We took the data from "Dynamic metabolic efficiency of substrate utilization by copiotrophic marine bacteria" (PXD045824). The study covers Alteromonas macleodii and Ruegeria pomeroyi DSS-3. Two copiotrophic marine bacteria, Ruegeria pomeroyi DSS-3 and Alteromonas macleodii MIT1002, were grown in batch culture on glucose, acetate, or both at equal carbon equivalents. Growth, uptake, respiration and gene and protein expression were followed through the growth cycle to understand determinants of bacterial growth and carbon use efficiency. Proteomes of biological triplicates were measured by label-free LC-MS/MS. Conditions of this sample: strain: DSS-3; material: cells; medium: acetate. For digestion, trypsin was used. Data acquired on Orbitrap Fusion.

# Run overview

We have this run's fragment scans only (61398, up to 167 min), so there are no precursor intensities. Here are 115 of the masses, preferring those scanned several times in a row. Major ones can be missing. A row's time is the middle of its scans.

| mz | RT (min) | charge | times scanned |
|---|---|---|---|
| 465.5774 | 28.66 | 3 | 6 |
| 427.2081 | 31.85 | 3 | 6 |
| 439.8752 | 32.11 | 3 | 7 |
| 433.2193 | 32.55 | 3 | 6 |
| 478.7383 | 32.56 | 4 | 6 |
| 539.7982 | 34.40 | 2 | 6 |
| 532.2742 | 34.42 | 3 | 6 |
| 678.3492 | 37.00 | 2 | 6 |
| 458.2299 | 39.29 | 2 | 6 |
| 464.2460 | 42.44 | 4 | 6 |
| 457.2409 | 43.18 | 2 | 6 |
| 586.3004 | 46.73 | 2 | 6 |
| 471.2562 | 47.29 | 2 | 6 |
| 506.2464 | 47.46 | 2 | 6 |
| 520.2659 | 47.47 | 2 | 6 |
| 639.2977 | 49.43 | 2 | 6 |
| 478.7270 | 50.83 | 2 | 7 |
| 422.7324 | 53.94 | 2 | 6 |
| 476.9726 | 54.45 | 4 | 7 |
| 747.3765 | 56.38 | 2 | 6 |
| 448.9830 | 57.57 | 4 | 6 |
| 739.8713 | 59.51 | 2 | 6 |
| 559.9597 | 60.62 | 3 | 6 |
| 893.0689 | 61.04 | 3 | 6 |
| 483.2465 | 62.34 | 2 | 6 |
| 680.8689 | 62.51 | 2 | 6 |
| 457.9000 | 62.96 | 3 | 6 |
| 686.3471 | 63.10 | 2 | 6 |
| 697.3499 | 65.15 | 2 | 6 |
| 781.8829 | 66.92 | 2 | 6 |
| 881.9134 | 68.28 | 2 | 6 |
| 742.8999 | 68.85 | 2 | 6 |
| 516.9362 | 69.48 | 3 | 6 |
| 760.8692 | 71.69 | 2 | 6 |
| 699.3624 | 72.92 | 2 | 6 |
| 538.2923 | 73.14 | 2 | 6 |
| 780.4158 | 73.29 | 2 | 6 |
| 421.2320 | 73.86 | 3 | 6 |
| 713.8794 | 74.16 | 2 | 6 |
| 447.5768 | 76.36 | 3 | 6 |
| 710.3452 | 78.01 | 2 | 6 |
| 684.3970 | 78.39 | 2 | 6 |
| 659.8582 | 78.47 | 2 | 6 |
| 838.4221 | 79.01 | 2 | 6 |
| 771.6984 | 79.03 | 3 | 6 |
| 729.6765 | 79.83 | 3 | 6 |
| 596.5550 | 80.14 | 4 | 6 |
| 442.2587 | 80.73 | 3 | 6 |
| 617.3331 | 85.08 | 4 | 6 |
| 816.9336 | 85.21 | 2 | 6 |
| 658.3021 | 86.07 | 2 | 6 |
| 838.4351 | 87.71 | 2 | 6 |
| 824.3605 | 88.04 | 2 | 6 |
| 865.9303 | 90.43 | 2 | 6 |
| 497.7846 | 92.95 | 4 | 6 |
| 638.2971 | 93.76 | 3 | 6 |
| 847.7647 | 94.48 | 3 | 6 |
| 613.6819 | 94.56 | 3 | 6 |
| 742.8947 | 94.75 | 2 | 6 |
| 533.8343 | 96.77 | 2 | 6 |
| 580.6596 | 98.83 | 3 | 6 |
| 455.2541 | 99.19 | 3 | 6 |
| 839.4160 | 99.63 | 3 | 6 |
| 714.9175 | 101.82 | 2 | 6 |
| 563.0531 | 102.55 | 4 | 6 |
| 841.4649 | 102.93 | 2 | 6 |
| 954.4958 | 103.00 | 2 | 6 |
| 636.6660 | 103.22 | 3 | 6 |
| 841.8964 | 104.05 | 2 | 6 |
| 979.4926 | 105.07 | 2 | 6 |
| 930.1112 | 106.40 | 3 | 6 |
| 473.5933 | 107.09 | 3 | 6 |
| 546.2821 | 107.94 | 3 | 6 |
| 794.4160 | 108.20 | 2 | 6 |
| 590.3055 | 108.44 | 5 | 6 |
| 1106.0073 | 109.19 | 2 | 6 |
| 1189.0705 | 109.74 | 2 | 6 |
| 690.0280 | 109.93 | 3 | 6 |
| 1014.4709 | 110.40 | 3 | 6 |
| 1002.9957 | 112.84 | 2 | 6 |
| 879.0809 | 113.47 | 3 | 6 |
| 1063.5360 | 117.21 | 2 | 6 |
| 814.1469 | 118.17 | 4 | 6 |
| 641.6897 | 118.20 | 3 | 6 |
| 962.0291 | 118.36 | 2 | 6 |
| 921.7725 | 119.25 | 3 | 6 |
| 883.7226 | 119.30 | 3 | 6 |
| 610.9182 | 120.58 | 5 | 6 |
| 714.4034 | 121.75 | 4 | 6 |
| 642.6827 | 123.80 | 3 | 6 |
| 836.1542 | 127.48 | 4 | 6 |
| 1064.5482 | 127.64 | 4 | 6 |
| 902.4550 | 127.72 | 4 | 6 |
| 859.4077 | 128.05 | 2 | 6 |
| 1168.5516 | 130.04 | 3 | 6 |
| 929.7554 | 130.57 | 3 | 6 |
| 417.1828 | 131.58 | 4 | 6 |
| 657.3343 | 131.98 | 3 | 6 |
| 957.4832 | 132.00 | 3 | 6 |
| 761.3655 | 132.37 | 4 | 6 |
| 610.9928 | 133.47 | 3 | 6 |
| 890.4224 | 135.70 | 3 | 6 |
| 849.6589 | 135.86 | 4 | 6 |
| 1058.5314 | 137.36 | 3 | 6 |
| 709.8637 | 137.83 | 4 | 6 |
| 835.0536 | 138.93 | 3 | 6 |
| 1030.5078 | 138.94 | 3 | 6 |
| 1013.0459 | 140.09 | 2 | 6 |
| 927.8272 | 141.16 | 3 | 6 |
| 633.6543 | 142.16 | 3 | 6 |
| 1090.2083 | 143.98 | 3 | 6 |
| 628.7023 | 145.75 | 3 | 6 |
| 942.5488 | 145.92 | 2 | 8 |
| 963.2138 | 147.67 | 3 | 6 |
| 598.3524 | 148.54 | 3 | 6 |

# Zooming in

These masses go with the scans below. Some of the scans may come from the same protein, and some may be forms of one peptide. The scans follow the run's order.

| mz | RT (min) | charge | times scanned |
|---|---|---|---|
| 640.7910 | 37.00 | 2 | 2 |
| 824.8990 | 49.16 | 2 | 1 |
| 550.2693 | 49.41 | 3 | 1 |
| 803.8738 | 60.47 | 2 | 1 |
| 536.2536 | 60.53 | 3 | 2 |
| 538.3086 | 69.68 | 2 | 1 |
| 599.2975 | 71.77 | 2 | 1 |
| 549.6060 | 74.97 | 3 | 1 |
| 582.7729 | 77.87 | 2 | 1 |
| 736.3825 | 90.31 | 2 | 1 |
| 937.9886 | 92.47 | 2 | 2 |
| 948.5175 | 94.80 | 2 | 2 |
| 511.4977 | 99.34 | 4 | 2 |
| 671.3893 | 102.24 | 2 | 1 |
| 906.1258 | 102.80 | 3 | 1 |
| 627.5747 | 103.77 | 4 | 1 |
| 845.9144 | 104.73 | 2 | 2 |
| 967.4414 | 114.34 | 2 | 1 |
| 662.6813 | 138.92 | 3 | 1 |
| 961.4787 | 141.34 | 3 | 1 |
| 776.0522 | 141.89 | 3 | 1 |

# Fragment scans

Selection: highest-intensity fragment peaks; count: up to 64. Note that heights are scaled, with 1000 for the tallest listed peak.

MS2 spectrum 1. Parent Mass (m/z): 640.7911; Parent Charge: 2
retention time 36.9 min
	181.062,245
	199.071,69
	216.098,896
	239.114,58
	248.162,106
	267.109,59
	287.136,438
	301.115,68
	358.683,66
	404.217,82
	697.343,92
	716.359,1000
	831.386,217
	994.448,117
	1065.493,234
Peptide: SQAYDPSQEGAK (prob. 90%)
Peak annotations: 199.071 is b2-NH3, 216.098 is b2, 287.136 is b3, 358.683 is y7++, 404.217 is y4, 716.359 is y7, 831.386 is y8, 994.448 is y9, 1065.493 is y10

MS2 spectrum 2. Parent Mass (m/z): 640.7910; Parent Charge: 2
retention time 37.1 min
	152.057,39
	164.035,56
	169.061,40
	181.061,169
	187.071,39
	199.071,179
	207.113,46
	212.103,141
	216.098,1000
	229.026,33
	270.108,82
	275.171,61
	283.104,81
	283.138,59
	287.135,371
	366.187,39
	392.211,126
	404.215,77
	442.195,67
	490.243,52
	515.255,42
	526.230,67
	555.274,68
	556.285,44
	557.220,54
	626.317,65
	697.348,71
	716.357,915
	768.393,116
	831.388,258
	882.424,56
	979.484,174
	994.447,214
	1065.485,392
Same precursor as scan 1 and at about the same time. Recurring here: that scan's b2, b3, y4, y7, y8, y9 and y10.
Peptide: SQAYDPSQEGAK (prob. 99%)
Peak annotations: 169.061 is int(EG-H2O), 187.071 is int(EG), 199.071 is b2-NH3, 216.098 is b2, 270.108 is b3-NH3, 275.171 is y3, 287.135 is b3, 404.215 is y4, 442.195 is int(PSQE), 716.357 is y7, 831.388 is y8, 994.447 is y9, 1065.485 is y10

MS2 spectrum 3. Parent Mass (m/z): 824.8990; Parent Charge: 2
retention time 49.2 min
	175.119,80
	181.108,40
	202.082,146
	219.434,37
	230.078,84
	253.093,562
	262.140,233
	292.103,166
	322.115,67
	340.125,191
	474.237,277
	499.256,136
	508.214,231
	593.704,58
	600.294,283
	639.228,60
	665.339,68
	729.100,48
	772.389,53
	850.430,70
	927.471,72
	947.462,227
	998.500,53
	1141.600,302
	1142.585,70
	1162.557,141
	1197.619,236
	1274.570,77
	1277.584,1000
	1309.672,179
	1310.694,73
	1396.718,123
Peptide: HDSPAPAGNAQVEIDK (prob. 90%)
Peak annotations: 253.093 is b2, 262.140 is y2, 322.115 is b3-H2O, 340.125 is b3, 508.214 is b5, 1274.570 is b13, 1309.672 is y13, 1396.718 is y14

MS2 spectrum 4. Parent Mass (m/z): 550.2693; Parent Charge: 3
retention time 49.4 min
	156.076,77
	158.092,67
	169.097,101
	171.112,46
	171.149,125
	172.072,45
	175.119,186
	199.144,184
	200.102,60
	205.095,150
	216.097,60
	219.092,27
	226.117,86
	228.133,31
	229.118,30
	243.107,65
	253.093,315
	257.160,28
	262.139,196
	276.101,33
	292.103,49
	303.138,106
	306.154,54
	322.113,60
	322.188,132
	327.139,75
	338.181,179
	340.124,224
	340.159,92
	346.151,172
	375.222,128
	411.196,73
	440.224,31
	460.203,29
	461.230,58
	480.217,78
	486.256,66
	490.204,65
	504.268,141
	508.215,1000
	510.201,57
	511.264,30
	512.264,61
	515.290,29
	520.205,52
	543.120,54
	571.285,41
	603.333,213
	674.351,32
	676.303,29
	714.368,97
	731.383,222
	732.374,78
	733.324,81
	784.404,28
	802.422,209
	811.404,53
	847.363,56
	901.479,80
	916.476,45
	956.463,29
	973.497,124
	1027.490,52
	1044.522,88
The same neutral mass as scan 3, in a different charge state and at about the same time. Recurring here: that scan's b2, b3, b5 and y2.
Peptide: HDSPAPAGNAQVEIDK (prob. 99%)
Peak annotations: 169.097 is int(PA), 172.072 is int(GN), 200.102 is int(AQ), 219.092 is b4++, 226.117 is int(PAG), 228.133 is int(QV), 229.118 is int(VE), 243.107 is int(AGN), 253.093 is b2, 262.139 is y2, 303.138 is b6++, 322.113 is b3-H2O, 340.124 is b3, 340.159 is int(PAGN), 375.222 is y3, 411.196 is int(PAGNA), 480.217 is a5, 486.256 is y4-H2O, 490.204 is b5-H2O, 504.268 is y4, 508.215 is b5, 571.285 is y11++, 603.333 is y5, 676.303 is b7, 714.368 is y6-NH3, 731.383 is y6, 733.324 is b8, 802.422 is y7, 847.363 is b9, 916.476 is y8, 956.463 is y9-NH3, 973.497 is y9, 1027.490 is y10-NH3, 1044.522 is y10

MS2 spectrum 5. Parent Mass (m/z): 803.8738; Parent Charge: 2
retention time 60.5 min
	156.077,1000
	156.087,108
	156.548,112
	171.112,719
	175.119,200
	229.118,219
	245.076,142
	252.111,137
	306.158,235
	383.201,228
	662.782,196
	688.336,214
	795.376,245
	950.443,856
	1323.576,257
Peptide: GILDEEGTGSQHNLH (prob. 90%)
Peak annotations: 156.077 is y1, 171.112 is b2, 229.118 is int(LD), 245.076 is int(DE), 252.111 is int(HN), 383.201 is y3, 950.443 is y9

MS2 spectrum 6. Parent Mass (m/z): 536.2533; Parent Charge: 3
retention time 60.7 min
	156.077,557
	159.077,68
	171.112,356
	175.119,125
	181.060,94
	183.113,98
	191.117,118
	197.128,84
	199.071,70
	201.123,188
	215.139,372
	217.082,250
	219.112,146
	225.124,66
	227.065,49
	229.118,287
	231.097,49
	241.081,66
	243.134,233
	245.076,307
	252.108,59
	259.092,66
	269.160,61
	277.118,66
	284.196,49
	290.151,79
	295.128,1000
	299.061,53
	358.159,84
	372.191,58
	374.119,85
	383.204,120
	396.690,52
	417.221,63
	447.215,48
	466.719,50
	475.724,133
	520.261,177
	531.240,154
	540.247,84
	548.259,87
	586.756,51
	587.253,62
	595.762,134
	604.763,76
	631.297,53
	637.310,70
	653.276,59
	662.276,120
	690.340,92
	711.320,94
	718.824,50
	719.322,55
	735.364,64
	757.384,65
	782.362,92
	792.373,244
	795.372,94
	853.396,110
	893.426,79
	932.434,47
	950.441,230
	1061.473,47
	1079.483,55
The same neutral mass as scan 5, in a different charge state and at about the same time. Recurring here: that scan's b2, y1, y3 and y9.
Peptide: GILDEEGTGSQHNLH (prob. 99%)
Peak annotations: 156.077 is y1, 171.112 is b2, 269.160 is y2, 284.196 is b3, 358.159 is int(LDE), 374.119 is int(DEE), 383.204 is y3, 396.690 is y7++, 447.215 is y8++, 466.719 is y9-H2O++, 475.724 is y9++, 520.261 is y4, 531.240 is y10-H2O++, 540.247 is y10++, 595.762 is y11-H2O++, 604.763 is y11++, 631.297 is y5-NH3, 653.276 is y12-H2O++, 662.276 is y12++, 718.824 is y13++, 719.322 is y13++ M+1, 792.373 is y7, 893.426 is y8, 932.434 is y9-H2O, 950.441 is y9, 1061.473 is y10-H2O, 1079.483 is y10

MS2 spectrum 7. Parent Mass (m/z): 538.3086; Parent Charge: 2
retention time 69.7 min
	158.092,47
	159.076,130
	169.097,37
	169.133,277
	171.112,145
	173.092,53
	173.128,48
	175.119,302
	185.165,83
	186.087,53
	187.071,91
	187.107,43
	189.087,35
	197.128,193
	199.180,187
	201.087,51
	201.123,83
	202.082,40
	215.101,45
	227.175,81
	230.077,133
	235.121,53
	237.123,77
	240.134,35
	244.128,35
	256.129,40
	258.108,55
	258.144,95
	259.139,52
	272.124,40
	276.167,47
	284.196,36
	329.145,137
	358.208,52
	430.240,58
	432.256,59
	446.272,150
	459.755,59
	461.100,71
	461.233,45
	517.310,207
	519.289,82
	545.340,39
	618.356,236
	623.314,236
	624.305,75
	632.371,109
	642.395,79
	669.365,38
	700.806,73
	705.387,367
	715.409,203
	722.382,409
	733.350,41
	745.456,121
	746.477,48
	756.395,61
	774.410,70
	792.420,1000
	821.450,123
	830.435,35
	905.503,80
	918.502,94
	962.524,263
Peptide: LGISSTAGLTR (prob. 99%)
Peak annotations: 158.092 is y1-NH3, 171.112 is b2, 173.092 is int(TA), 173.128 is int(IS-CO), 175.119 is y1, 189.087 is int(ST), 201.123 is int(IS), 240.134 is int(GIS-H2O), 258.144 is int(GIS), 259.139 is y2-NH3, 276.167 is y2, 284.196 is b3, 446.272 is y4, 517.310 is y5, 618.356 is y6, 705.387 is y7, 774.410 is y8-H2O, 792.420 is y8, 905.503 is y9, 962.524 is y10

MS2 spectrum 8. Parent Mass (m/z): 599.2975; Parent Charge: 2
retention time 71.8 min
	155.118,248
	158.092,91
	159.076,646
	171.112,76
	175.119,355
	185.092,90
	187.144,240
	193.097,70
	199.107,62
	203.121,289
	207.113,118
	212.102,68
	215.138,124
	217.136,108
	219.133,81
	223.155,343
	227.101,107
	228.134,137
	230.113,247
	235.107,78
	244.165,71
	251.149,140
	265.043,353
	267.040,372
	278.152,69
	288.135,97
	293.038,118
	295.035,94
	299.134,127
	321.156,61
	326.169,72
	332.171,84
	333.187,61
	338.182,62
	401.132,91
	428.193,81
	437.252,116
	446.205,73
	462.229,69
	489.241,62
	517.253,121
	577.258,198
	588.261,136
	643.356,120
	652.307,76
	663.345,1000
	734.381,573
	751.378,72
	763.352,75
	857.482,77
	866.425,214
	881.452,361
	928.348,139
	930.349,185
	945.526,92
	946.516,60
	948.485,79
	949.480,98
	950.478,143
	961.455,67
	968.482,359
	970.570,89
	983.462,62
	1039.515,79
Peptide: TGASFAPEVYR (prob. 99%)
Peak annotations: 158.092 is y1-NH3, 159.076 is b2, 175.119 is y1, 199.107 is int(PE-CO), 207.113 is int(SF-CO), 212.102 is b3-H2O, 227.101 is int(PE), 230.113 is b3, 235.107 is int(SF), 299.134 is b4-H2O, 321.156 is y2-NH3, 326.169 is int(PEV), 338.182 is y2, 437.252 is y3, 446.205 is b5-H2O, 663.345 is y5, 734.381 is y6, 881.452 is y7, 950.478 is y8-H2O, 968.482 is y8, 1039.515 is y9

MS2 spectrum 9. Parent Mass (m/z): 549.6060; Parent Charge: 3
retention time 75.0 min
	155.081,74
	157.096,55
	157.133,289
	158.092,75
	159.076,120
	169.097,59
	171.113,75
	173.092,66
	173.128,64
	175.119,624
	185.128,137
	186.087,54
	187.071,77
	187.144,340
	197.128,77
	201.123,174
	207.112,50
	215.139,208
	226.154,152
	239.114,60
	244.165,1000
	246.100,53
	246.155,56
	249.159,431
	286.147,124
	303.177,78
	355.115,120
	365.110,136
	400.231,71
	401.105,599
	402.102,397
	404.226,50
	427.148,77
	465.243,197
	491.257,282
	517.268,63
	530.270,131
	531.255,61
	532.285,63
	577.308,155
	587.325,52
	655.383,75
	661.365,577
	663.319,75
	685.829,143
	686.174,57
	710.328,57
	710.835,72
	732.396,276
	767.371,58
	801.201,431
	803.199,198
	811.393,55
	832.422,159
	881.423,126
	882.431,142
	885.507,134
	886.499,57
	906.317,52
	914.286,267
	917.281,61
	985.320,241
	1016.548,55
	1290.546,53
Peptide: LYGC[Carbamidomethyl]HMEQVTALPK (prob. 99%)
Peak annotations: 226.154 is y2-H2O, 244.165 is y2, 249.159 is a2, 577.308 is y10++, 685.829 is y12++, 767.371 is y13++, 885.507 is y8, 1016.548 is y9, 1290.546 is b11

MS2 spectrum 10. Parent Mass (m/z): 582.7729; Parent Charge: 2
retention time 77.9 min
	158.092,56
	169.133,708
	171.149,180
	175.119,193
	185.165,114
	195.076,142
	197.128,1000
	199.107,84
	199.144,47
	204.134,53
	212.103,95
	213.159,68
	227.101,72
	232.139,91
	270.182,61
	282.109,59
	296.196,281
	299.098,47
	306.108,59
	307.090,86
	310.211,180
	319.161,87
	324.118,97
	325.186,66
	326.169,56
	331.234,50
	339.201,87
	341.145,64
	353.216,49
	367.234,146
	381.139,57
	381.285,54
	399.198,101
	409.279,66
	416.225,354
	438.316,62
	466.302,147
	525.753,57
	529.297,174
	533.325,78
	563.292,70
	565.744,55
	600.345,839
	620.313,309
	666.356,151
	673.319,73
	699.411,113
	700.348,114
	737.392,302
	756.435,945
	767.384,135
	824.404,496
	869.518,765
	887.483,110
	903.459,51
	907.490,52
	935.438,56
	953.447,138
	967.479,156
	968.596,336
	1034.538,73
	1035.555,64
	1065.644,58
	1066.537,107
Peptide: NPEGFGFPGSR (prob. 99%)
Peak annotations: 158.092 is y1-NH3, 175.119 is y1, 195.076 is b2-NH3, 212.103 is b2, 324.118 is b3-NH3, 341.145 is b3, 381.139 is b4-NH3, 399.198 is y4-NH3, 416.225 is y4, 525.753 is y10++, 563.292 is y5, 620.313 is y6, 767.384 is y7, 824.404 is y8, 935.438 is y9-H2O, 953.447 is y9
Probable co-eluting peptide: VPVIGVPVQTR/2 at m/z 582.86, with 197.128 is b2, 296.196 is b3, 409.279 is b4, 466.302 is b5, 600.345 is y5, 699.411 is y6, 756.435 is y7, 869.518 is y8, 1065.644 is y10

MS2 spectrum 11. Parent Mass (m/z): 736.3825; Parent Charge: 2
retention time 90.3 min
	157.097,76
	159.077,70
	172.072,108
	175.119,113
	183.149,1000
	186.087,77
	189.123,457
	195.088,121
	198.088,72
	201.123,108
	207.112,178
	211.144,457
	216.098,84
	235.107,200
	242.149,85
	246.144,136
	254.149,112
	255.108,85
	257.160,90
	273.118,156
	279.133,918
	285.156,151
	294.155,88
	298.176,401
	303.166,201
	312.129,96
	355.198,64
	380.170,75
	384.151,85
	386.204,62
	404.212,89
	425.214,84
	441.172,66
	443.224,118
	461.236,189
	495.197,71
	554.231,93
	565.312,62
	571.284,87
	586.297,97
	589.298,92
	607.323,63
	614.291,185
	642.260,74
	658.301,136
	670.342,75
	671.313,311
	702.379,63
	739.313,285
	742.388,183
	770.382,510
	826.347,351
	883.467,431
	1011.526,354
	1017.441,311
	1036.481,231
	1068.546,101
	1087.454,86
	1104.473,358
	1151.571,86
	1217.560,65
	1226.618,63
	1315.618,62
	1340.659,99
Peptide: YALEHGVLQGTGGGL (prob. 99%)
Peak annotations: 172.072 is int(GGG), 189.123 is y2, 198.088 is int(GTG-H2O), 207.112 is a2, 216.098 is int(GTG), 235.107 is b2, 246.144 is y3, 273.118 is int(GTGG), 285.156 is y4-H2O, 294.155 is int(HGV), 303.166 is y4, 386.204 is y5-H2O, 404.212 is y5, 443.224 is y6-H2O, 461.236 is y6, 571.284 is y7-H2O, 586.297 is a5, 589.298 is y7, 614.291 is b5, 671.313 is b6, 702.379 is y8, 742.388 is a7, 770.382 is b7, 883.467 is b8, 1011.526 is b9, 1068.546 is b10, 1226.618 is b12, 1340.659 is b14

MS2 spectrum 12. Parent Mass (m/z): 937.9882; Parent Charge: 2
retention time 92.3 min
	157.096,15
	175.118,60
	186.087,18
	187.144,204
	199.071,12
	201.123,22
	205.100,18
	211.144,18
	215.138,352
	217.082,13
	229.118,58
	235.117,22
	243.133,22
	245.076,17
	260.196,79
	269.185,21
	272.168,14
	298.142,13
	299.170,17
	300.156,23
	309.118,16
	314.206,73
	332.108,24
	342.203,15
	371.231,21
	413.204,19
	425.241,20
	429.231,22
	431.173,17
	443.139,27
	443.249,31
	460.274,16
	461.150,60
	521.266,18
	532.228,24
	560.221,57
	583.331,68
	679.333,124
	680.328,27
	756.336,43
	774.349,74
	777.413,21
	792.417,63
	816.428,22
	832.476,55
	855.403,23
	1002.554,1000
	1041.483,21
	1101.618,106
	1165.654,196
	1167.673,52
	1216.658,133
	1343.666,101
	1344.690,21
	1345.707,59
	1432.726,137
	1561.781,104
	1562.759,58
Peptide: TLVESEDVPIISATGSTR (prob. 99%)
Peak annotations: 175.118 is y1, 187.144 is a2, 199.071 is int(ES-H2O), 201.123 is int(IS), 211.144 is int(PI), 215.138 is b2, 217.082 is int(ES), 229.118 is int(VE), 245.076 is int(ED), 314.206 is b3, 332.108 is int(SED), 342.203 is int(LVE), 425.241 is b4-H2O, 429.231 is int(LVES), 431.173 is int(SEDV), 443.249 is b4, 461.150 is int(ESED), 521.266 is y5, 679.333 is y7, 756.336 is b7-H2O, 774.349 is b7, 792.417 is y8, 855.403 is b8-H2O, 1002.554 is y10, 1101.618 is y11, 1216.658 is y12, 1432.726 is y14
Probable co-eluting peptide: LEGASSYPHVTSALAELK/2 at m/z 936.99, with 243.133 is b2, 260.196 is y2, 300.156 is b3, 460.274 is y4, 832.476 is y8, 1165.654 is y11

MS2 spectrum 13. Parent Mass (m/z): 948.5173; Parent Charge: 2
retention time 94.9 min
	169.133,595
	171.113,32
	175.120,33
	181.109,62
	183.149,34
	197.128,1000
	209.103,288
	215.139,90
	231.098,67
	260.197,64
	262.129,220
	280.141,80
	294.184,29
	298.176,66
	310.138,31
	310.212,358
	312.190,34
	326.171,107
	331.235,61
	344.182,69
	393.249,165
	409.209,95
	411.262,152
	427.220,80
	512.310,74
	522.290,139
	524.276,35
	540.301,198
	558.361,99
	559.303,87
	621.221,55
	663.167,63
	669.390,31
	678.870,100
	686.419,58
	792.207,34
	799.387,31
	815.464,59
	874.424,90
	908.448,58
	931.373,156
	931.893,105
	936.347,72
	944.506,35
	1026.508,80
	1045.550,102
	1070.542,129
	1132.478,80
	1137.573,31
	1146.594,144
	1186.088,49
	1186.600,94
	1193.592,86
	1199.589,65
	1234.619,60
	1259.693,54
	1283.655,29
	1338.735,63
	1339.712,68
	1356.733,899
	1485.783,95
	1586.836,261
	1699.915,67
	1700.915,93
Peptide: unknown

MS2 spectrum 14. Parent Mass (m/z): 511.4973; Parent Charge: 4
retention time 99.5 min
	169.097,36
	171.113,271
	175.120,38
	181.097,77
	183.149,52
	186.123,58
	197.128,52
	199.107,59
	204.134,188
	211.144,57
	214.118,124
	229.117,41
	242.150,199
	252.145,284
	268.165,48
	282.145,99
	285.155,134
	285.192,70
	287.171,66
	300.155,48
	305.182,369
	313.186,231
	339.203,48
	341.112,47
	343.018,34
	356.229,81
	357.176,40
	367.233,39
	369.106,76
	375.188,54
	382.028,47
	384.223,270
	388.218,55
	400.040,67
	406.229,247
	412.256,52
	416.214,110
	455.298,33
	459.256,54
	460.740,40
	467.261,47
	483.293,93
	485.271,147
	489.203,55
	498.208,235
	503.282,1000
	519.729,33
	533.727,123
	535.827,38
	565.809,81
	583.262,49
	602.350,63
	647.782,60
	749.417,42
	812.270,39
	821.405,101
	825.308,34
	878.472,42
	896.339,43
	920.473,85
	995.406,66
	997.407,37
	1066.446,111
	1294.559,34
Peptide: none found

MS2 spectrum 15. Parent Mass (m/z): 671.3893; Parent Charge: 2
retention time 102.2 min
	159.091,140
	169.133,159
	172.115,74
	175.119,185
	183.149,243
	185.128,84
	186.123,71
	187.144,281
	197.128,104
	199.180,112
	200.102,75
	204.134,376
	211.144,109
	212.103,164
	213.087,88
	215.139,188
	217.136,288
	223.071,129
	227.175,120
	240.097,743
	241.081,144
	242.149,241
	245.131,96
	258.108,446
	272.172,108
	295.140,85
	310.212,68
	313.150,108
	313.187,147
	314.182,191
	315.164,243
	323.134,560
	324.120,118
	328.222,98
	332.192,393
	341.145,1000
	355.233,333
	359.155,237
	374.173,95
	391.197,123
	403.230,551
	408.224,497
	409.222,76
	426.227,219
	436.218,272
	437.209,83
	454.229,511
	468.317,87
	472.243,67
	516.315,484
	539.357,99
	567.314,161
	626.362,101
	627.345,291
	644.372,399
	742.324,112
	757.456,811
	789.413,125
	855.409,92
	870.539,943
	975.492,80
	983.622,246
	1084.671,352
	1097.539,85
Peptide: EQTILLQLAQGK (prob. 99%)
Peak annotations: 185.128 is int(LA), 186.123 is y2-H2O, 187.144 is int(TI-CO), 197.128 is int(TI-H2O), 199.180 is int(IL-CO), 200.102 is int(AQ), 204.134 is y2, 215.139 is int(TI), 227.175 is int(IL), 240.097 is b2-H2O, 241.081 is b2-NH3, 242.149 is int(LQ), 258.108 is b2, 310.212 is int(TIL-H2O), 313.187 is int(QLA), 314.182 is y3-H2O, 315.164 is y3-NH3, 328.222 is int(TIL), 332.192 is y3, 341.145 is b3-H2O, 355.233 is int(LLQ), 359.155 is b3, 403.230 is y4, 454.229 is b4-H2O, 468.317 is int(ILLQ), 472.243 is b4, 516.315 is y5, 567.314 is b5-H2O, 627.345 is y6-NH3, 644.372 is y6, 757.456 is y7, 870.539 is y8, 983.622 is y9, 1084.671 is y10

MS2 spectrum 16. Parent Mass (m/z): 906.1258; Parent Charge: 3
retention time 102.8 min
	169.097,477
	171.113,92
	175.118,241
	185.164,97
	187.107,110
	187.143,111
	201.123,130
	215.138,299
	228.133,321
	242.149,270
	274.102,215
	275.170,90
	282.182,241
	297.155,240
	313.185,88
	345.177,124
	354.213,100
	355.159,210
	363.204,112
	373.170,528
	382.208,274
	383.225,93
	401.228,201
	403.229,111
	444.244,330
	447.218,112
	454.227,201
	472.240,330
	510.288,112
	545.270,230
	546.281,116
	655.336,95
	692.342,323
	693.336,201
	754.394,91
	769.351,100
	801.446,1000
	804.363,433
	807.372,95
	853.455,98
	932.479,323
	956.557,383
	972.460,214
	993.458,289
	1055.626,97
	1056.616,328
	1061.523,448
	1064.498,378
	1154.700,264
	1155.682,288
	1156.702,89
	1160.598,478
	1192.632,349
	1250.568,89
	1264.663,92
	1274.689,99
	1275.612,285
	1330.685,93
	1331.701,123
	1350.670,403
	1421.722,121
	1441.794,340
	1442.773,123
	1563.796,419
Peptide: VSEGVPAGGVYMQPAIVEMPAQSATVK (prob. 90%)
Peak annotations: 169.097 is b2-H2O, 187.107 is b2, 201.123 is y4-NH3++, 274.102 is int(SEG), 282.182 is int(PAI), 297.155 is int(QPA), 345.177 is a4, 355.159 is b4-H2O, 373.170 is b4, 382.208 is int(PAGGV), 401.228 is y8++, 444.244 is a5, 454.227 is b5-H2O, 472.240 is b5, 545.270 is int(PAGGVY), 801.446 is y8, 853.455 is b10, 932.479 is y9, 1061.523 is y10, 1160.598 is y11, 1275.612 is b13, 1441.794 is y14

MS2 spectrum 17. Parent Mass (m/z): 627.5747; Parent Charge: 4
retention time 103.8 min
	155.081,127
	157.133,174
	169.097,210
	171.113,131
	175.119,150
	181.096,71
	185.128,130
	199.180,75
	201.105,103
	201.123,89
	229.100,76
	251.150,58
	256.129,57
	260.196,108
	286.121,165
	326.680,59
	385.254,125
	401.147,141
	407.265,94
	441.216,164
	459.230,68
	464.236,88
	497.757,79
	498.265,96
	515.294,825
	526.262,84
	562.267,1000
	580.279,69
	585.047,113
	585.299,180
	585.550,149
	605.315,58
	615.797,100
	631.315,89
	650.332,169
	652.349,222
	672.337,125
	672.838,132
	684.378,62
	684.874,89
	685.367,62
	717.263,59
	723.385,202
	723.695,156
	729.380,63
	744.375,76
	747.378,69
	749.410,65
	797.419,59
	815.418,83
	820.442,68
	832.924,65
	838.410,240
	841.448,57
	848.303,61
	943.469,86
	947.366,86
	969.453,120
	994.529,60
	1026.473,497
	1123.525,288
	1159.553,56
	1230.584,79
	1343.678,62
Peptide: AVPASGNVFAHLLATDQYHPAATR (prob. 99%)
Peak annotations: 171.113 is b2, 175.119 is y1, 256.129 is int(PAS), 326.680 is y6++, 498.265 is y5-NH3, 515.294 is y5, 526.262 is b11++, 580.279 is y10++, 585.047 is y22++++, 585.299 is y22++++ M+1, 585.550 is y22++++ M+2, 615.797 is y11++, 652.349 is y6, 672.337 is y12++, 672.838 is y12++ M+1, 723.695 is y20+++, 747.378 is y21+++, 797.419 is y14++, 815.418 is y7, 832.924 is y15++, 943.469 is y8, 1159.553 is y10, 1230.584 is y11, 1343.678 is y12
Probable co-eluting peptide: MPGMDGMQFLK/2 at m/z 627.79, with 229.100 is b2, 260.196 is y2, 286.121 is b3, 407.265 is y3, 723.385 is y6, 838.410 is y7, 969.453 is y8, 1026.473 is y9, 1123.525 is y10

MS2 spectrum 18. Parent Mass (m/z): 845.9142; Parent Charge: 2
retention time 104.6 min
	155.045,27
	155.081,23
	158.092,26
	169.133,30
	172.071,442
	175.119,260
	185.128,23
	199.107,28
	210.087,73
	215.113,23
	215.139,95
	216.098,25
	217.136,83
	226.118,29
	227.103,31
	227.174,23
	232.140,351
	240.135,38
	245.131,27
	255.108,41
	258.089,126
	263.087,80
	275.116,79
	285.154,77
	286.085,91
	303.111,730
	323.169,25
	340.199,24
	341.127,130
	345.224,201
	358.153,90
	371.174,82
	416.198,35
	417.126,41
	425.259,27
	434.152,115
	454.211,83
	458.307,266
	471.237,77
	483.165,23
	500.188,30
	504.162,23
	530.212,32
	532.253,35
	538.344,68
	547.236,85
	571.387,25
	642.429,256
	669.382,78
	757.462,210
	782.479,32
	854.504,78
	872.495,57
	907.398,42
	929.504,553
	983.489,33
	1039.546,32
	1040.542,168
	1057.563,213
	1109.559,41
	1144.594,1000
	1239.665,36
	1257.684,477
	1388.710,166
Peptide: GNMMLSQGDDAILLGR (prob. 99%)
Peak annotations: 155.045 is b2-NH3, 158.092 is y1-NH3, 172.071 is b2, 175.119 is y1, 185.128 is int(AI), 215.113 is y2-NH3, 216.098 is int(SQ), 217.136 is int(ML-CO), 227.174 is int(IL), 232.140 is y2, 245.131 is int(ML), 263.087 is int(MM), 275.116 is a3, 286.085 is b3-NH3, 303.111 is b3, 345.224 is y3, 417.126 is b4-NH3, 434.152 is b4, 458.307 is y4, 530.212 is b5-NH3, 547.236 is b5, 571.387 is y5, 642.429 is y6, 757.462 is y7, 929.504 is y9, 1039.546 is y10-H2O, 1040.542 is y10-NH3, 1057.563 is y10, 1144.594 is y11, 1239.665 is y12-H2O, 1257.684 is y12, 1388.710 is y13

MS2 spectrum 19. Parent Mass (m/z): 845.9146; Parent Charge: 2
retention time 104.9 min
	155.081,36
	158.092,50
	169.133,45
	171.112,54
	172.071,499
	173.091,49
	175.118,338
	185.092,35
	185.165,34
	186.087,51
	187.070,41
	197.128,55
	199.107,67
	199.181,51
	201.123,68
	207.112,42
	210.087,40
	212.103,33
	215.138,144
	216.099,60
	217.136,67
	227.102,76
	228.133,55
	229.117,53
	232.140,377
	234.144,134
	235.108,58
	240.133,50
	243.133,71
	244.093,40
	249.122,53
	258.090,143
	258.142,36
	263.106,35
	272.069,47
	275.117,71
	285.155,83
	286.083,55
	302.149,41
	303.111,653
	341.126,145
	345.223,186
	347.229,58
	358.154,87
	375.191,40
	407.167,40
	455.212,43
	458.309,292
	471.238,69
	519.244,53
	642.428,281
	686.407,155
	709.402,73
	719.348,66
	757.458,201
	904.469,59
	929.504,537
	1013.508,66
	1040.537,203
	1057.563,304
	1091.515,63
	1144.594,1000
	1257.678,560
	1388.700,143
Same precursor as scan 18 and at about the same time. Shared peaks include that scan's y3, y4, y6, y7, y9, y10, y11 and y12.
Peptide: GNMMLSQGDDAILLGR (prob. 99%)
Peak annotations: 158.092 is y1-NH3, 171.112 is int(LG), 172.071 is b2, 175.118 is y1, 186.087 is int(QG), 187.070 is int(DA), 201.123 is int(LS), 216.099 is int(SQ), 232.140 is y2, 275.117 is a3, 286.083 is b3-NH3, 303.111 is b3, 345.223 is y3, 458.309 is y4, 642.428 is y6, 757.458 is y7, 929.504 is y9, 1040.537 is y10-NH3, 1057.563 is y10, 1144.594 is y11, 1257.678 is y12

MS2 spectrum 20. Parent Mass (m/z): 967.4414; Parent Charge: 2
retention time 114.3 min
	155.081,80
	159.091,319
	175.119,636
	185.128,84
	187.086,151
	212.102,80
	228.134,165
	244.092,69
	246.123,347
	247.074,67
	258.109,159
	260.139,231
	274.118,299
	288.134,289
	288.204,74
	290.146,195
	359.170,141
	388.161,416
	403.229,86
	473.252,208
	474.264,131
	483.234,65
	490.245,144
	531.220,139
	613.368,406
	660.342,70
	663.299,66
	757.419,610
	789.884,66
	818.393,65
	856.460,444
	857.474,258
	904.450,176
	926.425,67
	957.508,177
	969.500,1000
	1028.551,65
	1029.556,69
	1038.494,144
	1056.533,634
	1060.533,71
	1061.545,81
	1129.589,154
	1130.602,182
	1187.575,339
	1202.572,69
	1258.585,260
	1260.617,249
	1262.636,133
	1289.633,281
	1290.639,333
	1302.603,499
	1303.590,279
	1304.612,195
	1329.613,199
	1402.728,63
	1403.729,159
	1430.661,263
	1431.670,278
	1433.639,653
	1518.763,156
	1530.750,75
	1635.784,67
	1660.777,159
Peptide: SWGGIMDMSPDGSPIIDR (prob. 99%)
Peak annotations: 159.091 is immonium W, 175.119 is y1, 228.134 is int(GGI), 246.123 is a2, 247.074 is int(MD), 274.118 is b2, 290.146 is y2, 388.161 is b4, 403.229 is y3, 483.234 is b5-H2O, 613.368 is y5, 757.419 is y7, 969.500 is y9, 1056.533 is y10, 1187.575 is y11, 1302.603 is y12, 1433.639 is y13, 1660.777 is y16
Probable co-eluting peptide: TWQDLC[Carbamidomethyl]TATPVWGEIR/2 at m/z 966.96, with 288.134 is b2, 288.204 is y2, 474.264 is y4, 531.220 is b4, 660.342 is y5, 1028.551 is y9, 1289.633 is y11

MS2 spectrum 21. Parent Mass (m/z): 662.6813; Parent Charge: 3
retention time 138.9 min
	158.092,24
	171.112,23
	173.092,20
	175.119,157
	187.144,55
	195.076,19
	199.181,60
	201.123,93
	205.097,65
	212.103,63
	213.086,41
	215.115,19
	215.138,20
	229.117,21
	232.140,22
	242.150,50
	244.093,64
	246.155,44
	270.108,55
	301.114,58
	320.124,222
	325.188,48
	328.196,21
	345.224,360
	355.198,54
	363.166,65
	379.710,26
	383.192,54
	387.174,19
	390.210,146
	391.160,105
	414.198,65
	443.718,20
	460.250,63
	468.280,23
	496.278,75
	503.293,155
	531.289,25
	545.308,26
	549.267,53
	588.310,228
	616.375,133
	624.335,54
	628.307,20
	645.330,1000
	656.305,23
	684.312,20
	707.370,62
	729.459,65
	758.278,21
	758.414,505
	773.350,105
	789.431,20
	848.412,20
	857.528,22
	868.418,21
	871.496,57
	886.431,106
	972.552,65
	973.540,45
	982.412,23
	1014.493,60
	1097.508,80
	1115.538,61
Peptide: FGDAPDGLLQTLIGGADLGR (prob. 99%)
Peak annotations: 158.092 is y1-NH3, 171.112 is int(GL), 175.119 is y1, 187.144 is int(TL-CO), 201.123 is int(DL-CO), 205.097 is b2, 213.086 is int(PD), 215.115 is y2-NH3, 215.138 is int(TL), 229.117 is int(DL), 232.140 is y2, 242.150 is int(LQ), 244.093 is int(GDA), 270.108 is int(PDG), 301.114 is int(GGAD), 320.124 is b3, 328.196 is y3-NH3, 345.224 is y3, 363.166 is a4, 379.710 is y8++, 383.192 is int(PDGL), 391.160 is b4, 460.250 is y4, 496.278 is int(PDGLL), 531.289 is y5, 588.310 is y6, 624.335 is int(PDGLLQ), 628.307 is y7-NH3, 645.330 is y7, 758.414 is y8, 773.350 is b8, 789.431 is y16-H2O++, 868.418 is b9-H2O, 871.496 is y9, 886.431 is b9, 972.552 is y10, 1014.493 is b10, 1115.538 is b11

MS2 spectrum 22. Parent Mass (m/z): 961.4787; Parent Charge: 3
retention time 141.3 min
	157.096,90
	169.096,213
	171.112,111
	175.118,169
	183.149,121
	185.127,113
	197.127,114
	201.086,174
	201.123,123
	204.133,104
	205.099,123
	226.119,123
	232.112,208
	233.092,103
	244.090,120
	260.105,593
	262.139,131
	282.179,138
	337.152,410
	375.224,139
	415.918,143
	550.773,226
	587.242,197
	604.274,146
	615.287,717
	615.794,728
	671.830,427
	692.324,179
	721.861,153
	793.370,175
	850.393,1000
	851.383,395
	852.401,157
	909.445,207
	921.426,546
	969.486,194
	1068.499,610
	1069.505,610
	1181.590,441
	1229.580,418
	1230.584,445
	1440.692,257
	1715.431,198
Peptide: unidentified

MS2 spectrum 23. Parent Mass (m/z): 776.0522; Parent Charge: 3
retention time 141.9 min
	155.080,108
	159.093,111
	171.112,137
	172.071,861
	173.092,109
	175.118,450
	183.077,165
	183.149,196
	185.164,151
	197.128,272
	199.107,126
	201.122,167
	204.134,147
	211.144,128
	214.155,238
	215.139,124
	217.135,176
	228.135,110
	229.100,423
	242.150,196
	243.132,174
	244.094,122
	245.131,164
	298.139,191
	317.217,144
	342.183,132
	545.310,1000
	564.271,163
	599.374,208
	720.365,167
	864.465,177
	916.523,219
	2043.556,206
Peptide: GNLPTVEHVMEAGMALMPMIGK (prob. 60%)
Peak annotations: 172.071 is b2, 204.134 is y2, 317.217 is y3, 342.183 is int(LMP), 545.310 is y5

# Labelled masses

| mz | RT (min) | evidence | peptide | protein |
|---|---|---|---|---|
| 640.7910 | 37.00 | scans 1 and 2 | SQAYDPSQEGAK | kynA |
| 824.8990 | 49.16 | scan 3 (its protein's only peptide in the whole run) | HDSPAPAGNAQVEIDK | Acetyltransferase, GNAT family (Q5LRR2) (rests on one peptide) |
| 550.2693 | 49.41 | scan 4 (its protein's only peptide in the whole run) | HDSPAPAGNAQVEIDK | Acetyltransferase, GNAT family (Q5LRR2) (rests on one peptide) |
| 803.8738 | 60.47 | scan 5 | GILDEEGTGSQHNLH | Sarcosine oxidase subunit beta (Q5LSM3) |
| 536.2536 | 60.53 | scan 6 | GILDEEGTGSQHNLH | Sarcosine oxidase subunit beta (Q5LSM3) |
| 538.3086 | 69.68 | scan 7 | LGISSTAGLTR | DNA-binding response regulator, LuxR family (Q5LQB7) |
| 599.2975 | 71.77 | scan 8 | TGASFAPEVYR | kynA |
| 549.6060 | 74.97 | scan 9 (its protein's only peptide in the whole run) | LYGC[Carbamidomethyl]HMEQVTALPK | Glutamine amidotransferase, class I (Q5LVD9) (rests on one peptide) |
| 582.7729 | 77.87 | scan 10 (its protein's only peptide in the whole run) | NPEGFGFPGSR | Sugar ABC transporter, permease protein (Q5LVQ0) (rests on one peptide) |
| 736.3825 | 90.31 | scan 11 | YALEHGVLQGTGGGL | DNA-binding response regulator, LuxR family (Q5LQB7) |
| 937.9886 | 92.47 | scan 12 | TLVESEDVPIISATGSTR | aasadh |
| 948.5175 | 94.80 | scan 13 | not assigned | - |
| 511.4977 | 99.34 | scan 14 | not assigned | - |
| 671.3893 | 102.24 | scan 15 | EQTILLQLAQGK | DNA-binding response regulator, LuxR family (Q5LQB7) |
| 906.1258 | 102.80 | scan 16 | VSEGVPAGGVYMQPAIVEMPAQSATVK | aasadh |
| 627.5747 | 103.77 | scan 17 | AVPASGNVFAHLLATDQYHPAATR | Sarcosine oxidase subunit beta (Q5LSM3) |
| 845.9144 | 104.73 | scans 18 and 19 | GNMMLSQGDDAILLGR | Sarcosine oxidase subunit beta (Q5LSM3) |
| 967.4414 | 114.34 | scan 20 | SWGGIMDMSPDGSPIIDR | Sarcosine oxidase subunit beta (Q5LSM3) |
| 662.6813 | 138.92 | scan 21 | FGDAPDGLLQTLIGGADLGR | aasadh |
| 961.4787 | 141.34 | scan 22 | not assigned | - |
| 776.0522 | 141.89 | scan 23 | GNLPTVEHVMEAGMALMPMIGK (uncertain) | Sarcosine oxidase subunit beta (Q5LSM3), if the peptide is right |

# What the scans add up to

- Scans 1, 2 and 8: 2 peptides of Tryptophan 2,3-dioxygenase (kynA, Q5LKH2). These scans cover residues 2-13 and 177-187 of its 278 residues.
- Scans 5, 6, 17, 18, 19 and 20: 4 peptides of Sarcosine oxidase subunit beta (SPO1744, Q5LSM3). These scans cover residues 134-149, 333-350, 369-392 and 403-417 of its 417 residues. Scan 23 may belong here too.
- Scans 7, 11 and 15: 3 peptides of DNA-binding response regulator, LuxR family (SPO2575, Q5LQB7). These scans cover residues 153-164 and 191-216 of its 216 residues.
- Scans 12, 16 and 21: 3 peptides of aldehyde dehydrogenase (NAD(+)) (aasadh, Q5LX23). These scans cover residues 202-239 and 363-389 of its 504 residues.